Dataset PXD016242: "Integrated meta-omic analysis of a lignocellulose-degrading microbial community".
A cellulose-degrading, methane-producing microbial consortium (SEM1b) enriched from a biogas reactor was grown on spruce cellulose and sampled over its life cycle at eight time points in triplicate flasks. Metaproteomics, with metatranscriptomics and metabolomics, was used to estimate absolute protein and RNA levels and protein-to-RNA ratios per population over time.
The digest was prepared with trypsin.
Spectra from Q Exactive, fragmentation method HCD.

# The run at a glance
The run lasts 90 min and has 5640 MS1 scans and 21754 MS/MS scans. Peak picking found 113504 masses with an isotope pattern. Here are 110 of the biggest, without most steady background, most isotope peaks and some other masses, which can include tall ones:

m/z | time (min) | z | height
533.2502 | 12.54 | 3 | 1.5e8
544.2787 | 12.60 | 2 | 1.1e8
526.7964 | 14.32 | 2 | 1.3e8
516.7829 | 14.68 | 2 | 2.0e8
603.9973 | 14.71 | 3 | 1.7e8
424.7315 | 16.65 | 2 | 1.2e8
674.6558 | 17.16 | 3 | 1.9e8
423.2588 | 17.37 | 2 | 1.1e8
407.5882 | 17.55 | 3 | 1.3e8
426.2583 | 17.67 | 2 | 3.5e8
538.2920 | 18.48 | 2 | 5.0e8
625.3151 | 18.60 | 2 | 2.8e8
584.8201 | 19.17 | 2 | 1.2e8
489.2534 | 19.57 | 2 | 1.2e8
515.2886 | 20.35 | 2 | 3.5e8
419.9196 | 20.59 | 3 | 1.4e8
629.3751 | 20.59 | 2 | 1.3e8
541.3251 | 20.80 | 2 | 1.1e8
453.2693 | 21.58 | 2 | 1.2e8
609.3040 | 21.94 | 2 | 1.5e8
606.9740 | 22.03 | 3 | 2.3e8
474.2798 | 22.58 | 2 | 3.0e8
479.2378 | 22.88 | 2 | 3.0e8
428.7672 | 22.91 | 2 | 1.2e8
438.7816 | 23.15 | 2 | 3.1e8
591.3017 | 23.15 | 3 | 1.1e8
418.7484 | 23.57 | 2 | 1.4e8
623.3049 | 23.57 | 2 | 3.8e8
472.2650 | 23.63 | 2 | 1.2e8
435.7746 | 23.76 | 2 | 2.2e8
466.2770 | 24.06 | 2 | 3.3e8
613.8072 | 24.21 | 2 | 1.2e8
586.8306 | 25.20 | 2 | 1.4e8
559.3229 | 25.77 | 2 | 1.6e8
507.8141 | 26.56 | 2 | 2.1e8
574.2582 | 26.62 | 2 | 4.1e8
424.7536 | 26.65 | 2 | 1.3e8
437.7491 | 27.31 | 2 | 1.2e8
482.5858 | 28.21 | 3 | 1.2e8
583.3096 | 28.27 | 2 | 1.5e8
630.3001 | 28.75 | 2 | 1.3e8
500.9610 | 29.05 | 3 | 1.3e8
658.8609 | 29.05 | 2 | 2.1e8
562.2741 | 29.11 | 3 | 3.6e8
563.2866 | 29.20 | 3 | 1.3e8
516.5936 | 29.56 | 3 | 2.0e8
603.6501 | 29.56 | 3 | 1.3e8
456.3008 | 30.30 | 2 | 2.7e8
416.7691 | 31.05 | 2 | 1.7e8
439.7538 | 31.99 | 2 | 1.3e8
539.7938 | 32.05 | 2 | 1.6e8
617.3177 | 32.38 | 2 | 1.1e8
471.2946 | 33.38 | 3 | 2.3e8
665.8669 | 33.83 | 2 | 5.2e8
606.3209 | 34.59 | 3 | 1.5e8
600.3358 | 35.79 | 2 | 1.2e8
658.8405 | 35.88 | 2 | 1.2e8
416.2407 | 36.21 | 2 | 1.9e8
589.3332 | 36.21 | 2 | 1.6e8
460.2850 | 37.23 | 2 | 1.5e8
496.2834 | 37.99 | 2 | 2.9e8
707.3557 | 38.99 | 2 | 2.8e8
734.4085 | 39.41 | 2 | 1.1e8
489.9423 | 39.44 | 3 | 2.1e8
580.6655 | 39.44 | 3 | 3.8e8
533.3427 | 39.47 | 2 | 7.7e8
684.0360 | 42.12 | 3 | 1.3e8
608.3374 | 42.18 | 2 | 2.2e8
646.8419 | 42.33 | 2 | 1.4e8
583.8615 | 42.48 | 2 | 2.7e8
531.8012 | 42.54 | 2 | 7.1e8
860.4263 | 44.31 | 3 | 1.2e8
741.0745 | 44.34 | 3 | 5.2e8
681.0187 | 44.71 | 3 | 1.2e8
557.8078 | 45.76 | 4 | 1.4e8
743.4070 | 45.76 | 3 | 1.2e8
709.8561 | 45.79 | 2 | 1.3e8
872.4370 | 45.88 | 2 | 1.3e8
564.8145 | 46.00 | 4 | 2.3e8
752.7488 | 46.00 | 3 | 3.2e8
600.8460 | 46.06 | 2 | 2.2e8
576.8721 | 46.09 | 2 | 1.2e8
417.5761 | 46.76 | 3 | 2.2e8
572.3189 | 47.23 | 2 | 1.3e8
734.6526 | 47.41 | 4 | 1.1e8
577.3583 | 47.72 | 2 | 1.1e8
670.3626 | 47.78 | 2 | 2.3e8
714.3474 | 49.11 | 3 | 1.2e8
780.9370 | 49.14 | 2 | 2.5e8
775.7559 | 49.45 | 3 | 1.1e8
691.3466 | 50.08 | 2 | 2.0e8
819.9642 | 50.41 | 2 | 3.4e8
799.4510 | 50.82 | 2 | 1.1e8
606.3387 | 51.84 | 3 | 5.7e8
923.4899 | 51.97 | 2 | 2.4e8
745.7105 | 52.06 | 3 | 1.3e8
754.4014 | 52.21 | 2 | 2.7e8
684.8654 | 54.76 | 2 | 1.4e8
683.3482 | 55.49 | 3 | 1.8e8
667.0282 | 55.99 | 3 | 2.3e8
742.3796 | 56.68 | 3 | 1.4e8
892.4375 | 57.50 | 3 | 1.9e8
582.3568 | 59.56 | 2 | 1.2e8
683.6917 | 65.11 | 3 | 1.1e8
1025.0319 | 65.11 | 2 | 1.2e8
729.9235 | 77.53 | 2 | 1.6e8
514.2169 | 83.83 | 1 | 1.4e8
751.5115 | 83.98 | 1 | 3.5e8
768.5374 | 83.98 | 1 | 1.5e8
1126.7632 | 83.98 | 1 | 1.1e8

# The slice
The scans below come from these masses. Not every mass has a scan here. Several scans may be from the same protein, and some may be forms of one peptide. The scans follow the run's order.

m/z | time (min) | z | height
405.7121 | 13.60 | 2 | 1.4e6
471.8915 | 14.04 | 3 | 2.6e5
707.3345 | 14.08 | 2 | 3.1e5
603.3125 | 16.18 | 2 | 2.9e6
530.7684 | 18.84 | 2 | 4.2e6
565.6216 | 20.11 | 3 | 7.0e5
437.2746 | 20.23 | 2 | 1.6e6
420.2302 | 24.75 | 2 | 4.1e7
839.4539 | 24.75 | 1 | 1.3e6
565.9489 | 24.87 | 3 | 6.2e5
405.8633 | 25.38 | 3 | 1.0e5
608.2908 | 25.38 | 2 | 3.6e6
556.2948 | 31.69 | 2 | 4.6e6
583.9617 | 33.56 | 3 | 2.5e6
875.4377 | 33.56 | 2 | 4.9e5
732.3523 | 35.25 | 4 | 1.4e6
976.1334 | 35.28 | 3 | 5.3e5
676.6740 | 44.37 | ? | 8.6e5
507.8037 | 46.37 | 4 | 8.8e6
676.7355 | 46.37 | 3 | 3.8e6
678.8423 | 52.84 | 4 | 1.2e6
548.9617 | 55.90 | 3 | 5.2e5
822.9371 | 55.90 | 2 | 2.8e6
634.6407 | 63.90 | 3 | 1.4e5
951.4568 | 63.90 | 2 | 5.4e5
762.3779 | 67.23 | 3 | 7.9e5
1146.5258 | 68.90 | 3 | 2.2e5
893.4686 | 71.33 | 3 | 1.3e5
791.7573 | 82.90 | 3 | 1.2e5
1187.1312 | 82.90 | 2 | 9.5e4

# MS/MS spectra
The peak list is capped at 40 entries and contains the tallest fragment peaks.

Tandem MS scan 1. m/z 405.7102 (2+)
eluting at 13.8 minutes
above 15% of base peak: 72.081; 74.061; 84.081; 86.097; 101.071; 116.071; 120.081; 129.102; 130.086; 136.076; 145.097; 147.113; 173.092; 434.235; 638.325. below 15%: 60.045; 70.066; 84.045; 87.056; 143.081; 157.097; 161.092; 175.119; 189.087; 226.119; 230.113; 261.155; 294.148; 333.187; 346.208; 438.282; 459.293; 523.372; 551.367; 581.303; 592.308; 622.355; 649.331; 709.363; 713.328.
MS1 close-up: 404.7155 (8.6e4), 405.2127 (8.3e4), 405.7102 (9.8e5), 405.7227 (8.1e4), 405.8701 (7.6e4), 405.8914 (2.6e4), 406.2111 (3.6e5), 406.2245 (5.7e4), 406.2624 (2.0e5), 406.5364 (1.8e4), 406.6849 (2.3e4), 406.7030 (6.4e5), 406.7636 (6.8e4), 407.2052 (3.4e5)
Matches:
1. TAGFTGTR (99%)
From: LL-diaminopimelate aminotransferase (dapL, A3DK17, Acetivibrio thermocellus)
Matched peaks: 74.061 [a1], 120.081 [immonium F], 145.097 [a2], 173.092 [b2], 175.119 [y1], 230.113 [b3], 333.187 [y3], 434.235 [y4], 581.303 [y5], 638.325 [y6], 709.363 [y7]

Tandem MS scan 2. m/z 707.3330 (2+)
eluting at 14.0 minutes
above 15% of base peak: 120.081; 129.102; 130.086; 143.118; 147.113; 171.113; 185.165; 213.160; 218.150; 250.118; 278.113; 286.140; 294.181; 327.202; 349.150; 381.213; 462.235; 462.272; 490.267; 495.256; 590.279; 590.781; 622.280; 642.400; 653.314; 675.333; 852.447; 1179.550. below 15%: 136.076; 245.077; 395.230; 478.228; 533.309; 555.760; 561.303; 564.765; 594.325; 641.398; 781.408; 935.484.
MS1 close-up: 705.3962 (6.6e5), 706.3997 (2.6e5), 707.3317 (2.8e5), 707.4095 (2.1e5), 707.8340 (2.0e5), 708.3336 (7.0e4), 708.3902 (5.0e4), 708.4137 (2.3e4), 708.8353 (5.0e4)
Matches:
1. AVDEM(+15.99)AKEETFK (99%)
From: LL-diaminopimelate aminotransferase (dapL, A3DK17, Acetivibrio thermocellus)
Matched peaks: 120.081 [immonium F], 129.102 [y1-H2O], 130.086 [y1-NH3], 143.118 [a2], 147.113 [y1], 171.113 [b2], 286.140 [b3], 294.181 [y2], 395.230 [y3], 555.760 [y9-H2O 2+], 564.765 [y9 2+], 590.279 [y10-CH4SO 2+], 590.781 [y10-CH4SO 2+ iso1], 622.280 [y10 2+], 653.314 [y5], 675.333 [parent-CH4SO 2+], 781.408 [y6], 852.447 [y7], 935.484 [y8-CH4SO], 1179.550 [y10-CH4SO]

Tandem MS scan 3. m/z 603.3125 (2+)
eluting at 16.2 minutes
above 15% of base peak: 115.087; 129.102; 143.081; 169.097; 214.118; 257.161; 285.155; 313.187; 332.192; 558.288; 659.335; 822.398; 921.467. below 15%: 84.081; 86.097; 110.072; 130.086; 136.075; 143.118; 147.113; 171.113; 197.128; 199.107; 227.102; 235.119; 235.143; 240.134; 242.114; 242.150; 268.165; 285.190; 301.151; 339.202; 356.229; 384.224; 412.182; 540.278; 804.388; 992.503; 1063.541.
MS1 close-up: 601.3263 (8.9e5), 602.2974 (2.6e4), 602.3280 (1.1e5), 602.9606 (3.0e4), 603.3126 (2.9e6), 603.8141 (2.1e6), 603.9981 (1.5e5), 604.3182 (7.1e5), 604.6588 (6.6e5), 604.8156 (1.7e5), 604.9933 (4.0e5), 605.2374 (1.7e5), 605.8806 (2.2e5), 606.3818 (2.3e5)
Matches:
1. AAAAVYTPEGQK (99%)
From: LL-diaminopimelate aminotransferase (dapL, A3DK17, Acetivibrio thermocellus)
Matched peaks: 84.081 [immonium K-NH3], 115.087 [a2], 129.102 [y1-H2O], 130.086 [y1-NH3], 136.075 [immonium Y], 143.081 [b2], 143.118 [AV-CO internal], 147.113 [y1], 171.113 [AV internal], 199.107 [TP internal], 214.118 [b3], 227.102 [PE internal], 242.150 [AAV internal], 257.161 [y2-H2O], 285.155 [b4], 313.187 [AAAV internal], 332.192 [y3], 356.229 [a5], 384.224 [b5], 412.182 [PEGQ internal], 540.278 [y5-H2O], 558.288 [y5], 659.335 [y6], 804.388 [y7-H2O], 822.398 [y7], 921.467 [y8], 992.503 [y9], 1063.541 [y10]

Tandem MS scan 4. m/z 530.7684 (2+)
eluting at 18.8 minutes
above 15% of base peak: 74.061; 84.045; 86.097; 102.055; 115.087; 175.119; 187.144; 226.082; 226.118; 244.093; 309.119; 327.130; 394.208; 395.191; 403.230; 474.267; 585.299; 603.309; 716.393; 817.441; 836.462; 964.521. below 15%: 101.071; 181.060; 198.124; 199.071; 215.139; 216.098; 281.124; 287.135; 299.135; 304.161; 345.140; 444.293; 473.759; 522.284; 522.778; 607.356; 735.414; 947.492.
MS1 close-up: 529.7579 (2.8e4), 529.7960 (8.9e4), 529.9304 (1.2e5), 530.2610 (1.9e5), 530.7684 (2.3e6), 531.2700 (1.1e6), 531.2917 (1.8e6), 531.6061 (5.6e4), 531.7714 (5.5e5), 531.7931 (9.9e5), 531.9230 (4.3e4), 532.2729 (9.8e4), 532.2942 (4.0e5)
Matches:
1. ENTLEAVER (99%)
From: LL-diaminopimelate aminotransferase (dapL, A3DK17, Acetivibrio thermocellus)
Matched peaks: 74.061 [immonium T], 84.045 [immonium E-H2O], 86.097 [immonium L/I], 102.055 [a1], 175.119 [y1], 187.144 [TL-CO internal], 215.139 [TL internal], 216.098 [a2], 226.082 [b2-H2O], 244.093 [b2], 287.135 [y2-NH3], 304.161 [y2], 327.130 [b3-H2O], 345.140 [b3], 403.230 [y3], 474.267 [y4], 585.299 [y5-H2O], 603.309 [y5], 716.393 [y6], 817.441 [y7]

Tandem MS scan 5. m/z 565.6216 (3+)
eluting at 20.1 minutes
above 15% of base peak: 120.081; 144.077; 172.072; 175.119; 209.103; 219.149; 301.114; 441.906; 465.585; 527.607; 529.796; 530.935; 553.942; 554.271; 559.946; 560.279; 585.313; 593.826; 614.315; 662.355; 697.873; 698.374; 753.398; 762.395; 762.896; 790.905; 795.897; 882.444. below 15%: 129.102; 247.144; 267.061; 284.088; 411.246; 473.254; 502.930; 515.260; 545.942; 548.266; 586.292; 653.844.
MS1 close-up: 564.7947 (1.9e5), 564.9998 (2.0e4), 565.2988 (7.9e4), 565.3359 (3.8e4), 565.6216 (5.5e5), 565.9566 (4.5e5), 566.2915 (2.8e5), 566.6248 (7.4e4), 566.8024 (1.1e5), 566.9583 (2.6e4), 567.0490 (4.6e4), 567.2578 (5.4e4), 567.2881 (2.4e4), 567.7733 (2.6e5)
Matches:
1. NGEAHQLNSLWNRR (99%)
From: LL-diaminopimelate aminotransferase (dapL, A3DK17, Acetivibrio thermocellus)
Matched peaks: 144.077 [a2], 172.072 [b2], 175.119 [y1], 209.103 [AH internal], 284.088 [b3-NH3], 301.114 [b3], 465.585 [y11 3+], 473.254 [y7 2+], 527.607 [y13 3+], 529.796 [y8 2+], 559.946 [parent-NH3 3+], 560.279 [parent-NH3 3+ iso1], 585.313 [y9-NH3 2+], 593.826 [y9 2+], 614.315 [y4-NH3], 653.844 [y10-NH3 2+], 662.355 [y10 2+], 697.873 [y11 2+], 698.374 [y11 2+ iso1], 762.395 [y12 2+], 762.896 [y12 2+ iso1], 790.905 [y13 2+]

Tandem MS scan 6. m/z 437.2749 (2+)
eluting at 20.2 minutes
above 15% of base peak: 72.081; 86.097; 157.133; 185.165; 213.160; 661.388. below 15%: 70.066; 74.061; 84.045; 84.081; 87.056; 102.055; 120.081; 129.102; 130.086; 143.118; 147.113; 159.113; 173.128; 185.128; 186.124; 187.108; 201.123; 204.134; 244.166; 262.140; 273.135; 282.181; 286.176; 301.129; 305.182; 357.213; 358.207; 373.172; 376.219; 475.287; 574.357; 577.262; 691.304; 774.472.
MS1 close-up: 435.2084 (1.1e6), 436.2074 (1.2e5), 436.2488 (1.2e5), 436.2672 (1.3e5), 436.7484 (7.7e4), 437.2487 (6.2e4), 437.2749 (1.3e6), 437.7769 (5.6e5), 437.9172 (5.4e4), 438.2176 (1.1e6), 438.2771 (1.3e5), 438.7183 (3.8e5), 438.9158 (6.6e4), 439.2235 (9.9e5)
Matches:
1. VLSVVATGK (99%)
From: Phosphoribosylamine--glycine ligase (purD, B5Y723, Coprothermobacter proteolyticus)
Matched peaks: 72.081 [immonium V], 74.061 [immonium T], 84.081 [immonium K-NH3], 86.097 [immonium L/I], 129.102 [y1-H2O], 130.086 [y1-NH3], 147.113 [y1], 173.128 [LS-CO internal], 185.165 [a2], 186.124 [y2-H2O], 187.108 [y2-NH3], 201.123 [LS internal], 204.134 [y2], 213.160 [b2], 282.181 [b3-H2O], 286.176 [SVV internal], 305.182 [y3], 357.213 [SVVA internal], 358.207 [y4-H2O], 376.219 [y4], 475.287 [y5], 574.357 [y6], 661.388 [y7], 774.472 [y8]

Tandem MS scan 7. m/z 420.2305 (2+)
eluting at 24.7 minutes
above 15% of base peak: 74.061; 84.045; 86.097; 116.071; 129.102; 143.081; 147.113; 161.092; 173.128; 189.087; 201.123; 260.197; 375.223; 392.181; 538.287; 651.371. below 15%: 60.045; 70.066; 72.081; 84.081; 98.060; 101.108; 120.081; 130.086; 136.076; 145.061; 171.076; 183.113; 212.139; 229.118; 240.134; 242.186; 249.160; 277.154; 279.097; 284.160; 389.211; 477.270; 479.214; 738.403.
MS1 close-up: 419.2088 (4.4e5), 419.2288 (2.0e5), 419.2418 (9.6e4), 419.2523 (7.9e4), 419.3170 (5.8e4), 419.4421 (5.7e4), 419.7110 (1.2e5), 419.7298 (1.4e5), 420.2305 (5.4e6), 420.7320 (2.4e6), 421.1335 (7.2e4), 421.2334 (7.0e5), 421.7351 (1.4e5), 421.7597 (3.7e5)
Matches:
1. STLYDIK (99%)
From: Uncharacterized protein (Cthe_1552, A3DFP9, Acetivibrio thermocellus)
Matched peaks: 60.045 [a1], 74.061 [immonium T], 84.081 [immonium K-NH3], 86.097 [immonium L/I], 101.108 [immonium K], 129.102 [y1-H2O], 130.086 [y1-NH3], 136.076 [immonium Y], 147.113 [y1], 161.092 [a2], 171.076 [b2-H2O], 189.087 [b2], 201.123 [DI-CO internal], 229.118 [DI internal], 242.186 [y2-H2O], 249.160 [LY-CO internal], 260.197 [y2], 277.154 [LY internal], 279.097 [YD internal], 284.160 [b3-H2O], 375.223 [y3], 392.181 [LYD internal], 538.287 [y4], 651.371 [y5]

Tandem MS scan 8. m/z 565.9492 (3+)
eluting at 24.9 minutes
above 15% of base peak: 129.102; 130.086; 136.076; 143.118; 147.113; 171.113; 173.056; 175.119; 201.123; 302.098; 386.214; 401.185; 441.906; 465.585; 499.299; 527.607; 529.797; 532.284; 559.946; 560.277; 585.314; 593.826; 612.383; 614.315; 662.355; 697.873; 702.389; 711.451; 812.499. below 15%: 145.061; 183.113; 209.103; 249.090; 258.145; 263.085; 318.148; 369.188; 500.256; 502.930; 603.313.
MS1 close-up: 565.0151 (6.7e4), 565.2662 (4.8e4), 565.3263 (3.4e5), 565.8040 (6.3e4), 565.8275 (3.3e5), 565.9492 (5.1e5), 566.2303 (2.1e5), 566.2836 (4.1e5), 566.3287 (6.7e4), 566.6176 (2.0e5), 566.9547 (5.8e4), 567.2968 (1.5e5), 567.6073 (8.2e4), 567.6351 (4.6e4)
Relative to scan 5, the neutral mass is about 0.98 Da heavier. Recurring here: that scan's y1, y8 2+, y9 2+, y10 2+, y11 2+, y11 3+ and y13 3+. Moved by the same mass: scan 5's b2 to 173.056, b3 to 302.098.
Matches:
1. N(+0.98)GEAHQLNSLWNRR (90%)
From: LL-diaminopimelate aminotransferase (dapL, A3DK17, Acetivibrio thermocellus)
Matched peaks: 145.061 [a2], 173.056 [b2], 175.119 [y1], 302.098 [b3], 465.585 [y11 3+], 527.607 [y13 3+], 529.797 [y8 2+], 559.946 [parent-H2O 3+], 560.277 [parent-NH3 3+], 585.314 [y9-NH3 2+], 593.826 [y9 2+], 614.315 [y4-NH3], 662.355 [y10 2+], 697.873 [y11 2+]

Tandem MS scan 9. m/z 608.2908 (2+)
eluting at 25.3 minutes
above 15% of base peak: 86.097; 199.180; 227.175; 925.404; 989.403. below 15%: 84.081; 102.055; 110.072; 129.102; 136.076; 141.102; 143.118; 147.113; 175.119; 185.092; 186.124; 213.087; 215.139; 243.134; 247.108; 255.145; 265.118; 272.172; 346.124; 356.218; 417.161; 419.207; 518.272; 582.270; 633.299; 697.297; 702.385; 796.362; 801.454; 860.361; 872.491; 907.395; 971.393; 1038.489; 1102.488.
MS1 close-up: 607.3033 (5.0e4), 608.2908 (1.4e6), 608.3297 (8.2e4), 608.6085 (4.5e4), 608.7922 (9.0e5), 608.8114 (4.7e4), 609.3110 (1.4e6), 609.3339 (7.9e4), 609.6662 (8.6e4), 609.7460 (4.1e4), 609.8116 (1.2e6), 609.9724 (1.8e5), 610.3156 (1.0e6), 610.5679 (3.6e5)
Matches:
1. IIEYDYM(+15.99)PR (99%)
From: LL-diaminopimelate aminotransferase (dapL, A3DK17, Acetivibrio thermocellus)
Matched peaks: 86.097 [immonium L/I], 102.055 [immonium E], 136.076 [immonium Y], 175.119 [y1], 199.180 [a2], 215.139 [IE-CO internal], 227.175 [b2], 243.134 [IE internal], 255.145 [y2-NH3], 272.172 [y2], 356.218 [b3], 419.207 [y3], 518.272 [y4-CH4SO], 582.270 [y4], 633.299 [y5-CH4SO], 697.297 [y5], 796.362 [y6-CH4SO], 860.361 [y6], 925.404 [y7-CH4SO], 971.393 [y7-H2O], 989.403 [y7], 1038.489 [y8-CH4SO], 1102.488 [y8]

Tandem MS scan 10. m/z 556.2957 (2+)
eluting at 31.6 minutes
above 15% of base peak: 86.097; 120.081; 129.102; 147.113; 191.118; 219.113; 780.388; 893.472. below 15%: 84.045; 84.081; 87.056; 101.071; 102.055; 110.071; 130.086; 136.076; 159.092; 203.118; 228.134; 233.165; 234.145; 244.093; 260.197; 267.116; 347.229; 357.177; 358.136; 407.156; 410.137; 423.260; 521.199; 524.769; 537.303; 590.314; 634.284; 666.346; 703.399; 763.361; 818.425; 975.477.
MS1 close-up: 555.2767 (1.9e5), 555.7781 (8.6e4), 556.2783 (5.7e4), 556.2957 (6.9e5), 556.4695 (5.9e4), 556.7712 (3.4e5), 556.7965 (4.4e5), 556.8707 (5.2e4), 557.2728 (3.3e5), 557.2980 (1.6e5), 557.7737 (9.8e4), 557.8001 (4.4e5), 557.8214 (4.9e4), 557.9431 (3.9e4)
Matches:
1. AFINENYLK (99%)
From: LL-diaminopimelate aminotransferase (dapL, A3DK17, Acetivibrio thermocellus)
Matched peaks: 84.045 [immonium E-H2O], 84.081 [immonium K-NH3], 86.097 [immonium L/I], 87.056 [immonium N], 102.055 [immonium E], 120.081 [immonium F], 129.102 [y1-H2O], 130.086 [y1-NH3], 136.076 [immonium Y], 147.113 [y1], 191.118 [a2], 219.113 [b2], 228.134 [IN internal], 244.093 [NE internal], 260.197 [y2], 357.177 [INE internal], 358.136 [NEN internal], 407.156 [ENY internal], 423.260 [y3], 521.199 [NENY internal], 537.303 [y4], 666.346 [y5], 763.361 [y6-NH3], 780.388 [y6], 893.472 [y7]

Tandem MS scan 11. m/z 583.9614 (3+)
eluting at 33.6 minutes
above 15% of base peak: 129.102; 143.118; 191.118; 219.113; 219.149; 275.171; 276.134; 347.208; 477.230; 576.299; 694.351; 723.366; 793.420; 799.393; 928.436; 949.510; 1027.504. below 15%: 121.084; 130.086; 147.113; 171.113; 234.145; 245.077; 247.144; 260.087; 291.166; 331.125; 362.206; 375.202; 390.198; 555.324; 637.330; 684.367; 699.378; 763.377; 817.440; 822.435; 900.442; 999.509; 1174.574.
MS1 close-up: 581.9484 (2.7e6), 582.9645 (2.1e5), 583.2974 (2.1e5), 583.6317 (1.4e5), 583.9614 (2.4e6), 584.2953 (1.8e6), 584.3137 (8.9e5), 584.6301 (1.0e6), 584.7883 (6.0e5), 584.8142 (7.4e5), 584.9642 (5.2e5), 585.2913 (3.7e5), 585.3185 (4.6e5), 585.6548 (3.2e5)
Matches:
1. GIRLDEDEVFVSDGAK (99%)
From: LL-diaminopimelate aminotransferase (dapL, A3DK17, Acetivibrio thermocellus)
Matched peaks: 129.102 [y1-H2O], 130.086 [y1-NH3], 143.118 [a2], 147.113 [y1], 171.113 [b2], 219.149 [VF-CO internal], 245.077 [DE internal], 247.144 [VF internal], 260.087 [SDG internal], 275.171 [y3], 331.125 [SDGA internal], 390.198 [y4], 477.230 [y5], 555.324 [b5], 576.299 [y6], 637.330 [b11 2+], 684.367 [b6], 723.366 [y7], 799.393 [b7], 822.435 [y8], 900.442 [a8], 928.436 [b8], 999.509 [a9], 1027.504 [b9], 1174.574 [b10]
Looks chimeric with: AFGVVGGFAAGSK, charge 2, m/z 584.31; its peaks: 219.113 [b2], 234.145 [y2], 276.134 [b3], 291.166 [y3], 362.206 [y4], 375.202 [b4], 694.351 [y8], 793.420 [y9], 949.510 [y11]

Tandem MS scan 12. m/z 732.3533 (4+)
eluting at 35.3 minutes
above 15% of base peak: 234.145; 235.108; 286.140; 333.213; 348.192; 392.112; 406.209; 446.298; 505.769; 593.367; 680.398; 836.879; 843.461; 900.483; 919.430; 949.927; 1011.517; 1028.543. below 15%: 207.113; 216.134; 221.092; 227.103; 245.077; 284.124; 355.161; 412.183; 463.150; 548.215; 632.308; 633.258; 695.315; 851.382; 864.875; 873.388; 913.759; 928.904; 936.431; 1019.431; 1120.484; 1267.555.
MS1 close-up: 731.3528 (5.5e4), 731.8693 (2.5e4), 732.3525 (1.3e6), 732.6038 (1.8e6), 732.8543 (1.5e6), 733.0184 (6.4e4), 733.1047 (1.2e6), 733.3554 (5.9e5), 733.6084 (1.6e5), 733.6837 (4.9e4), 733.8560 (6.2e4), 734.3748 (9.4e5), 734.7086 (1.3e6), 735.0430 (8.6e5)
Matches:
1. AVDEM(+15.99)AKEETFKGYGPEQGYSFLVSK (99%)
From: LL-diaminopimelate aminotransferase (dapL, A3DK17, Acetivibrio thermocellus)
Matched peaks: 207.113 [SF-CO internal], 216.134 [y2-H2O], 221.092 [GY internal], 227.103 [PE internal], 234.145 [y2], 235.108 [SF internal], 245.077 [DE internal], 284.124 [GPE internal], 286.140 [b3], 333.213 [y3], 348.192 [SFL internal], 355.161 [PEQ internal], 392.112 [DEM(+15.99) internal], 406.209 [KGYG internal], 412.183 [GPEQ internal], 446.298 [y4], 463.150 [DEM(+15.99)A internal], 505.769 [y9-H2O 2+], 593.367 [y5], 633.258 [b6], 680.398 [y6], 695.315 [b19 3+], 836.879 [b15 2+], 843.461 [y7], 900.483 [y8], 919.430 [y24 3+], 949.927 [b17 2+], 1011.517 [y9-NH3], 1019.431 [b9], 1028.543 [y9], 1120.484 [b10], 1267.555 [b11]

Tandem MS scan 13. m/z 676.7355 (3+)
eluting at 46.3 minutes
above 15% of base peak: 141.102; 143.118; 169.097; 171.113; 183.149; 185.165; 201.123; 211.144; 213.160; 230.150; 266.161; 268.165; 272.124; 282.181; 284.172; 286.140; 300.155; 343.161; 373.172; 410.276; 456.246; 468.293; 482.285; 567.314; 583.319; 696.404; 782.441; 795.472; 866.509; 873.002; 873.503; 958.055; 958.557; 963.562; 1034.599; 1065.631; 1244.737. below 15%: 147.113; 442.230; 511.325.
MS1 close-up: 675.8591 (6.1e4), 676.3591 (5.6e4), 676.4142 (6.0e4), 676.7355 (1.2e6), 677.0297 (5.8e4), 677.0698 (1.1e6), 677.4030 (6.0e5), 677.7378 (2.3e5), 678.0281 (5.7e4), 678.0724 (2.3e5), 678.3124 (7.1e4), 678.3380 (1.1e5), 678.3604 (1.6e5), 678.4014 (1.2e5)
Matches:
1. LGIGDVTKPLAPAVIDALHK (99%)
From: LL-diaminopimelate aminotransferase (dapL, A3DK17, Acetivibrio thermocellus)
Matched peaks: 141.102 [AP-CO internal], 143.118 [a2], 147.113 [y1], 169.097 [AP internal], 171.113 [b2], 183.149 [PL-CO internal], 185.165 [VI-CO internal], 201.123 [VT internal], 211.144 [PL internal], 213.160 [VI internal], 230.150 [TK internal], 266.161 [y2-H2O], 268.165 [PAV internal], 272.124 [GDV internal], 282.181 [PLA internal], 284.172 [y2], 286.140 [IGD internal], 300.155 [IDA internal], 343.161 [GIGD internal], 373.172 [GDVT internal], 410.276 [KPLA internal], 456.246 [b5], 468.293 [y4], 482.285 [y9 2+], 567.314 [PAVIDA internal], 583.319 [y5], 696.404 [y6], 795.472 [y7], 866.509 [y8], 958.055 [y19 2+], 958.557 [y19 2+ iso1], 963.562 [y9], 1034.599 [y10], 1065.631 [b11], 1244.737 [y12]

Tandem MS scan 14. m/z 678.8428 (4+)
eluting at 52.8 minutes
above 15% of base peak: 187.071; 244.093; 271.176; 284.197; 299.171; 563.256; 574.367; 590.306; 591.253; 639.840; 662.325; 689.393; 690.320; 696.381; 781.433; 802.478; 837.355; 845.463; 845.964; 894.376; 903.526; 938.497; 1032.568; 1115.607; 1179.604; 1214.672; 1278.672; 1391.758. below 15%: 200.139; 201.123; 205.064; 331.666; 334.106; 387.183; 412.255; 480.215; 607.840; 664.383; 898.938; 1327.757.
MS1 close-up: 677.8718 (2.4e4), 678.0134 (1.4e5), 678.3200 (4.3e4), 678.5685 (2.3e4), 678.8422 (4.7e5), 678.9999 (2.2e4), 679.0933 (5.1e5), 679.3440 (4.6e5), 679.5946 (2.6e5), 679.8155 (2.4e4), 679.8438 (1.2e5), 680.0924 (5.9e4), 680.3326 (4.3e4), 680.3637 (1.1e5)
Matches:
1. DRDGFVMGEGAGIIIM(+15.99)ETLDSALKR as its M+2 isotope (55%)
2. DRDGFVM(+15.99)GEGAGIIIMETLDSALKR as its M+2 isotope (35%)
Same sequence; the site is what is uncertain.
From: 3-oxoacyl-[acyl-carrier-protein] synthase 2 (fabF, F4LTK8, Tepidanaerobacter acetatoxydans)
Matched peaks for the leading candidate: 187.071 [GE internal], 200.139 [y3-NH3 2+], 244.093 [GEG internal], 284.197 [GII internal], 299.171 [GAGI internal], 563.256 [a5], 574.367 [y5], 590.306 [y10 2+], 591.253 [b5], 662.325 [a6], 689.393 [y6], 690.320 [b6], 802.478 [y7], 903.526 [y8], 1032.568 [y9], 1115.607 [y10-CH4SO], 1179.604 [y10]

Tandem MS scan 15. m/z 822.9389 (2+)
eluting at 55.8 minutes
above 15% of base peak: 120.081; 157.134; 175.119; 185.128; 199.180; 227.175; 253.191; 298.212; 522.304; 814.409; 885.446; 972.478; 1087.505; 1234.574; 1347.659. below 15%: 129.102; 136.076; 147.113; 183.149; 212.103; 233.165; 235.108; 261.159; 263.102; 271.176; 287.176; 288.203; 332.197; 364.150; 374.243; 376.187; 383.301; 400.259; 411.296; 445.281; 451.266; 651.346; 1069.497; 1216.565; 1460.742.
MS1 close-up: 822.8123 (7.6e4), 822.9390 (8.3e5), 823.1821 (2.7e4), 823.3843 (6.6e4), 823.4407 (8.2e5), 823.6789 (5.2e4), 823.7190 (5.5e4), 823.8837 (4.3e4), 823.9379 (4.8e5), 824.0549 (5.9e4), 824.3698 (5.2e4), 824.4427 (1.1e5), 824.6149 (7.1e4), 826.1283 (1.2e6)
Matches:
1. AIILFDSAYEAYIR (99%)
From: LL-diaminopimelate aminotransferase (dapL, A3DK17, Acetivibrio thermocellus)
Matched peaks: 120.081 [immonium F], 136.076 [immonium Y], 157.134 [a2], 175.119 [y1], 185.128 [b2], 199.180 [II-CO internal], 227.175 [II internal], 233.165 [LF-CO internal], 235.108 [AY internal], 261.159 [LF internal], 263.102 [FD internal], 271.176 [y2-NH3], 288.203 [y2], 298.212 [b3], 364.150 [AYE internal], 374.243 [ILF internal], 376.187 [LFD internal], 383.301 [a4], 411.296 [b4], 451.266 [y3], 522.304 [y4], 651.346 [y5], 814.409 [y6], 885.446 [y7], 972.478 [y8], 1069.497 [y9-H2O], 1087.505 [y9], 1216.565 [y10-H2O], 1234.574 [y10], 1347.659 [y11], 1460.742 [y12]

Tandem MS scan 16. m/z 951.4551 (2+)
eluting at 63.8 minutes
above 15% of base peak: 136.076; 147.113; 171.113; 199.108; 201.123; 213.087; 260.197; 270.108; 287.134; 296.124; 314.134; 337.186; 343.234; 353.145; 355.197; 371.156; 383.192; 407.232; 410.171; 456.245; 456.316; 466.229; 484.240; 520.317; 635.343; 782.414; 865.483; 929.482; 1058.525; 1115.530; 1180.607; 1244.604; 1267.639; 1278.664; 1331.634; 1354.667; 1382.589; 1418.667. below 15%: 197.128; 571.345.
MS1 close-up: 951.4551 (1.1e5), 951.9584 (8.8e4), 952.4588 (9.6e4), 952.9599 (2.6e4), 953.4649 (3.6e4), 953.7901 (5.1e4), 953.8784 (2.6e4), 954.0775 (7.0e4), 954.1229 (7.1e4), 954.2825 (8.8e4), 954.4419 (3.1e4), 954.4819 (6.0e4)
Matches:
1. TPDGISSWEFFDIM(+15.99)LK (99%)
From: LL-diaminopimelate aminotransferase (dapL, A3DK17, Acetivibrio thermocellus)
Matched peaks: 147.113 [y1], 171.113 [a2], 199.108 [b2], 201.123 [IS internal], 213.087 [PD internal], 260.197 [y2], 270.108 [PDG internal], 296.124 [b3-H2O], 314.134 [b3], 343.234 [y3-CH4SO], 353.145 [b4-H2O], 371.156 [b4], 383.192 [PDGI internal], 407.232 [y3], 410.171 [FFD internal], 456.245 [a5], 456.316 [y4-CH4SO], 466.229 [b5-H2O], 484.240 [b5], 520.317 [y4], 571.345 [y5-CH4SO], 635.343 [y5], 782.414 [y6], 865.483 [y7-CH4SO], 929.482 [y7], 1058.525 [y8], 1180.607 [y9-CH4SO], 1244.604 [y9], 1267.639 [y10-CH4SO], 1331.634 [y10], 1354.667 [y11-CH4SO], 1382.589 [b12], 1418.667 [y11]

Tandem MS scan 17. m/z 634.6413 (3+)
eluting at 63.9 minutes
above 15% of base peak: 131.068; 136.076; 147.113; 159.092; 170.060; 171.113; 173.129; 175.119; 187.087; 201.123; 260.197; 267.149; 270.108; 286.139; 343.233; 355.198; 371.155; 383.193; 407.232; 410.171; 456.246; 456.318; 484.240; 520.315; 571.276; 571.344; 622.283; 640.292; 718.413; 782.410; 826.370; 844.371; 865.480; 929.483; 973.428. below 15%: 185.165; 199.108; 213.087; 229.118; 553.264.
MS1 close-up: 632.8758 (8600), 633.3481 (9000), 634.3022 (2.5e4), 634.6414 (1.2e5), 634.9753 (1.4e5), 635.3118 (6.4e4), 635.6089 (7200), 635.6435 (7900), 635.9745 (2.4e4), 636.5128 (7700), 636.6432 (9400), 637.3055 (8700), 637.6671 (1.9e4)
Same neutral mass as scan 16, at another charge and at about the same time. Recurring here: scan 16's b4, b5, y1, y2, y3, y4, y6 and y7.
Matches:
1. TPDGISSWEFFDIM(+15.99)LK (98%)
From: LL-diaminopimelate aminotransferase (dapL, A3DK17, Acetivibrio thermocellus)
Matched peaks: 147.113 [y1], 159.092 [immonium W], 171.113 [a2], 173.129 [IS-CO internal], 199.108 [b2], 201.123 [IS internal], 213.087 [PD internal], 229.118 [DI internal], 260.197 [y2], 270.108 [PDG internal], 286.139 [a3], 343.233 [y3-CH4SO], 371.155 [b4], 383.193 [y6-NH3 2+], 407.232 [y3], 410.171 [FFD internal], 456.246 [a5], 456.318 [y4-CH4SO], 484.240 [b5], 520.315 [y4], 553.264 [b6-H2O], 571.276 [b6], 571.344 [y5-CH4SO], 640.292 [b7-H2O], 718.413 [y6-CH4SO], 782.410 [y6], 826.370 [b8-H2O], 865.480 [y7-CH4SO], 929.483 [y7], 973.428 [b9]

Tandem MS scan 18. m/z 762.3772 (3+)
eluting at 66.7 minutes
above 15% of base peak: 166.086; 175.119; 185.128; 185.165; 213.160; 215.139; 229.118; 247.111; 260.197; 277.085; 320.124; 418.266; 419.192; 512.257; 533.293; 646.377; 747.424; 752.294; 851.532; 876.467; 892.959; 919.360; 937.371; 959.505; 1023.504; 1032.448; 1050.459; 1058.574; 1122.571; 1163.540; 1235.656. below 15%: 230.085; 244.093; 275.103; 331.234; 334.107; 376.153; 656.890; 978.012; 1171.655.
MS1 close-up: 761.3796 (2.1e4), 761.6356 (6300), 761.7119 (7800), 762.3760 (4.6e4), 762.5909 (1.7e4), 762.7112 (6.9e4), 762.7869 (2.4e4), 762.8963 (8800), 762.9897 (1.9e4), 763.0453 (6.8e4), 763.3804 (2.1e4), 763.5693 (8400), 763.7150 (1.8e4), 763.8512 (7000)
Matches:
1. DGFVM(+15.99)GEGAGIIIMETLDSALK as its M+2 isotope (90%)
From: 3-oxoacyl-[acyl-carrier-protein] synthase 2 (fabF, F4LTK8, Tepidanaerobacter acetatoxydans)
Matched peaks: 185.128 [AL internal], 215.139 [TL internal], 229.118 [LD internal], 244.093 [GEG internal], 247.111 [VM(+15.99) internal], 260.197 [y2], 320.124 [b3], 331.234 [y3], 334.107 [M(+15.99)GE internal], 418.266 [y4], 419.192 [b4], 533.293 [y5], 646.377 [y6], 747.424 [y7], 752.294 [b7], 876.467 [y8], 919.360 [b10-H2O], 937.371 [b10], 1032.448 [b11-H2O], 1050.459 [b11], 1163.540 [b12]

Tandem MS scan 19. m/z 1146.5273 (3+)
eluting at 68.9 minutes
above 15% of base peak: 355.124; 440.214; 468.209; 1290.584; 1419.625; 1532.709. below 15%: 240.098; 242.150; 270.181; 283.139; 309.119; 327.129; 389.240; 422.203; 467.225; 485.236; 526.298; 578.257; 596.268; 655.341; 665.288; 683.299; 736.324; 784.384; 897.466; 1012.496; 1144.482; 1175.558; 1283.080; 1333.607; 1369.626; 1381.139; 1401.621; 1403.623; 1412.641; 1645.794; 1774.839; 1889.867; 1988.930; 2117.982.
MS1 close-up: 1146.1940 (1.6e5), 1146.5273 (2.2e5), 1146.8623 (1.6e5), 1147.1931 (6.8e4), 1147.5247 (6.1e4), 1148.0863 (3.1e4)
Matches: no confident match

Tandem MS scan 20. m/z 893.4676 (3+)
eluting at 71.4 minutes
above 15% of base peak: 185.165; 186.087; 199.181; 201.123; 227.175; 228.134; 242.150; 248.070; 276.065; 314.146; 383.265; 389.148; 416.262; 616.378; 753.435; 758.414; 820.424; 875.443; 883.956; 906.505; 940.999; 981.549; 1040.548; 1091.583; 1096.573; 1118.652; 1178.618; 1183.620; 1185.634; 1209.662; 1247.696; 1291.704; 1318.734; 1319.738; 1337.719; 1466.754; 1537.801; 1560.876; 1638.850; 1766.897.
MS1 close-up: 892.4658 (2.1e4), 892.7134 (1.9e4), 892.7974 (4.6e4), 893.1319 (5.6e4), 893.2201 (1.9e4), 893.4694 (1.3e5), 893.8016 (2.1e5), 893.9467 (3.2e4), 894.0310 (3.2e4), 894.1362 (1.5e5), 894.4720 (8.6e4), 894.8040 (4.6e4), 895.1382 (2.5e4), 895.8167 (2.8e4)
Matches: none found

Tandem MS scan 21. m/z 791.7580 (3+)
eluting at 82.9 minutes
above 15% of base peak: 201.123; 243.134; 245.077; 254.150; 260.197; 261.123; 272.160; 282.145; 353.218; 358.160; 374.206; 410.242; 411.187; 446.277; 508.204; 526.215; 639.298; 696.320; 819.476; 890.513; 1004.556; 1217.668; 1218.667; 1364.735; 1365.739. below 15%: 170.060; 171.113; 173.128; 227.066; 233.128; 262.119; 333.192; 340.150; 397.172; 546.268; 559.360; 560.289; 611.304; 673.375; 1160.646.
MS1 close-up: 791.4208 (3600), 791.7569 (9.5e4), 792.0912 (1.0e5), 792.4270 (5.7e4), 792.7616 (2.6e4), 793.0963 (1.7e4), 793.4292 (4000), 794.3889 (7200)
Matches:
1. (-17.03)-QGLEDIGLTVFGGVNAPYIWLK (99%)
From: LL-diaminopimelate aminotransferase (dapL, A3DK17, Acetivibrio thermocellus)
Matched peaks: 171.113 [GL internal], 173.128 [TV-CO internal], 201.123 [TV internal], 227.066 [ED-H2O internal], 233.128 [PY-CO internal], 243.134 [LE internal], 245.077 [ED internal], 254.150 [a3], 260.197 [y2], 261.123 [PY internal], 262.119 [FGG internal], 272.160 [GLT internal], 282.145 [b3], 340.150 [LED-H2O internal], 358.160 [LED internal], 374.206 [PYI internal], 410.242 [y6 2+], 411.187 [b4], 446.277 [y3], 508.204 [b5-H2O], 526.215 [b5], 559.360 [y4], 560.289 [PYIW internal], 611.304 [a6], 639.298 [b6], 673.375 [PYIWL internal], 696.320 [b7], 819.476 [y6], 890.513 [y7], 1004.556 [y8], 1160.646 [y10], 1217.668 [y11], 1218.667 [y11 iso1], 1364.735 [y12], 1365.739 [y12 iso1]

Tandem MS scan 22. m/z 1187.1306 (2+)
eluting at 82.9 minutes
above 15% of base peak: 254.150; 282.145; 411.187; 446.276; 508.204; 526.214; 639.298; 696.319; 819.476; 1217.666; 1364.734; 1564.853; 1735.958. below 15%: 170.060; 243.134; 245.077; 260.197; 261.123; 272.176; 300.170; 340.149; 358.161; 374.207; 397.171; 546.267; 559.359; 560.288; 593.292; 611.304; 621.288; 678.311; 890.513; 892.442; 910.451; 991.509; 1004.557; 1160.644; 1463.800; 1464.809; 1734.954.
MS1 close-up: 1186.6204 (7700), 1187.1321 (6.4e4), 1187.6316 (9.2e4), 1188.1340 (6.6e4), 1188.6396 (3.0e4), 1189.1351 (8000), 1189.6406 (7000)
The same neutral mass as scan 21, in a different charge state and at about the same time. Recurring here: scan 21's y3, y4, y6, y7, y8, y10, y11 and y12.
Matches:
1. (-17.03)-QGLEDIGLTVFGGVNAPYIWLK (99%)
From: LL-diaminopimelate aminotransferase (dapL, A3DK17, Acetivibrio thermocellus)
Matched peaks: 243.134 [LE internal], 245.077 [ED internal], 254.150 [a3], 260.197 [y2], 261.123 [PY internal], 272.176 [IW-CO internal], 282.145 [b3], 300.170 [IW internal], 340.149 [LED-H2O internal], 358.161 [LED internal], 374.207 [PYI internal], 411.187 [b4], 446.276 [y3], 508.204 [b5-H2O], 526.214 [b5], 559.359 [y4], 560.288 [PYIW internal], 611.304 [a6], 621.288 [b6-H2O], 639.298 [b6], 678.311 [b7-H2O], 696.319 [b7], 819.476 [y6], 890.513 [y7], 892.442 [b9-H2O], 910.451 [b9], 991.509 [b10-H2O], 1004.557 [y8], 1160.644 [y10], 1217.666 [y11], 1364.734 [y12], 1463.800 [y13], 1464.809 [y13 iso1], 1564.853 [y14], 1734.954 [y16], 1735.958 [y16 iso1]

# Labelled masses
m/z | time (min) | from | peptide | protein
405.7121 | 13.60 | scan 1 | TAGFTGTR | dapL
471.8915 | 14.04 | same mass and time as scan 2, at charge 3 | AVDEM(+15.99)AKEETFK | dapL
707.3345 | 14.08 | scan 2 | AVDEM(+15.99)AKEETFK | dapL
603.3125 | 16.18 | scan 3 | AAAAVYTPEGQK | dapL
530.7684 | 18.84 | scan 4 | ENTLEAVER | dapL
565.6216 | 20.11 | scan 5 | NGEAHQLNSLWNRR | dapL
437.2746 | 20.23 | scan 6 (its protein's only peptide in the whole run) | VLSVVATGK | purD (rests on one peptide)
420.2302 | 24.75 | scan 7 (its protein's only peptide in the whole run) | STLYDIK | Uncharacterized protein (A3DFP9) (rests on one peptide)
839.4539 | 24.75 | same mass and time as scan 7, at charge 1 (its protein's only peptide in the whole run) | STLYDIK | Uncharacterized protein (A3DFP9) (rests on one peptide)
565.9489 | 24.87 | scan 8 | N(+0.98)GEAHQLNSLWNRR | dapL
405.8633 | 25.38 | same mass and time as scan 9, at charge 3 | IIEYDYM(+15.99)PR | dapL
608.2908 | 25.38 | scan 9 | IIEYDYM(+15.99)PR | dapL
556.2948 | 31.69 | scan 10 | AFINENYLK | dapL
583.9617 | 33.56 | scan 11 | GIRLDEDEVFVSDGAK | dapL
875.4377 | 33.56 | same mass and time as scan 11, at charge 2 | GIRLDEDEVFVSDGAK | dapL
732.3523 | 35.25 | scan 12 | AVDEM(+15.99)AKEETFKGYGPEQGYSFLVSK | dapL
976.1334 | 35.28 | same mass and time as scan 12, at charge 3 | AVDEM(+15.99)AKEETFKGYGPEQGYSFLVSK | dapL
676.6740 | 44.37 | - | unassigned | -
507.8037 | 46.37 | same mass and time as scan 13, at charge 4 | LGIGDVTKPLAPAVIDALHK | dapL
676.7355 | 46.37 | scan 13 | LGIGDVTKPLAPAVIDALHK | dapL
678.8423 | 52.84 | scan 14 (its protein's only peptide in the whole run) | DRDGFVMGEGAGIIIM(+15.99)ETLDSALKR as its M+2 isotope (site uncertain) | fabF (rests on one peptide)
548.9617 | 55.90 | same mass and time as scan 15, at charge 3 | AIILFDSAYEAYIR | dapL
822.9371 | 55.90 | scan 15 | AIILFDSAYEAYIR | dapL
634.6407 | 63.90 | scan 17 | TPDGISSWEFFDIM(+15.99)LK | dapL
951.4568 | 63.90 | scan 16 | TPDGISSWEFFDIM(+15.99)LK | dapL
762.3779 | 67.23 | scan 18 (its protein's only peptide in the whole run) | DGFVM(+15.99)GEGAGIIIMETLDSALK as its M+2 isotope | fabF (rests on one peptide)
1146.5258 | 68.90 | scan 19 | unassigned | -
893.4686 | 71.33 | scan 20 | unassigned | -
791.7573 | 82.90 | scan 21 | (-17.03)-QGLEDIGLTVFGGVNAPYIWLK | dapL
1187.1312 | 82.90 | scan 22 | (-17.03)-QGLEDIGLTVFGGVNAPYIWLK | dapL

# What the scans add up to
- Scans 1, 2, 3, 4, 5, 8, 9, 10, 11, 12, 13, 15, 16, 17, 21 and 22: 13 peptides of LL-diaminopimelate aminotransferase (dapL, A3DK17, Acetivibrio thermocellus). These scans cover residues 2-10, 39-109, 210-223, 250-257, 273-286, 301-312, 330-367 and 396-404 of its 410 residues.
- Scans 14 and 18: 2 peptides of 3-oxoacyl-[acyl-carrier-protein] synthase 2 (fabF, F4LTK8, Tepidanaerobacter acetatoxydans). These scans cover residues 226-250 of its 413 residues.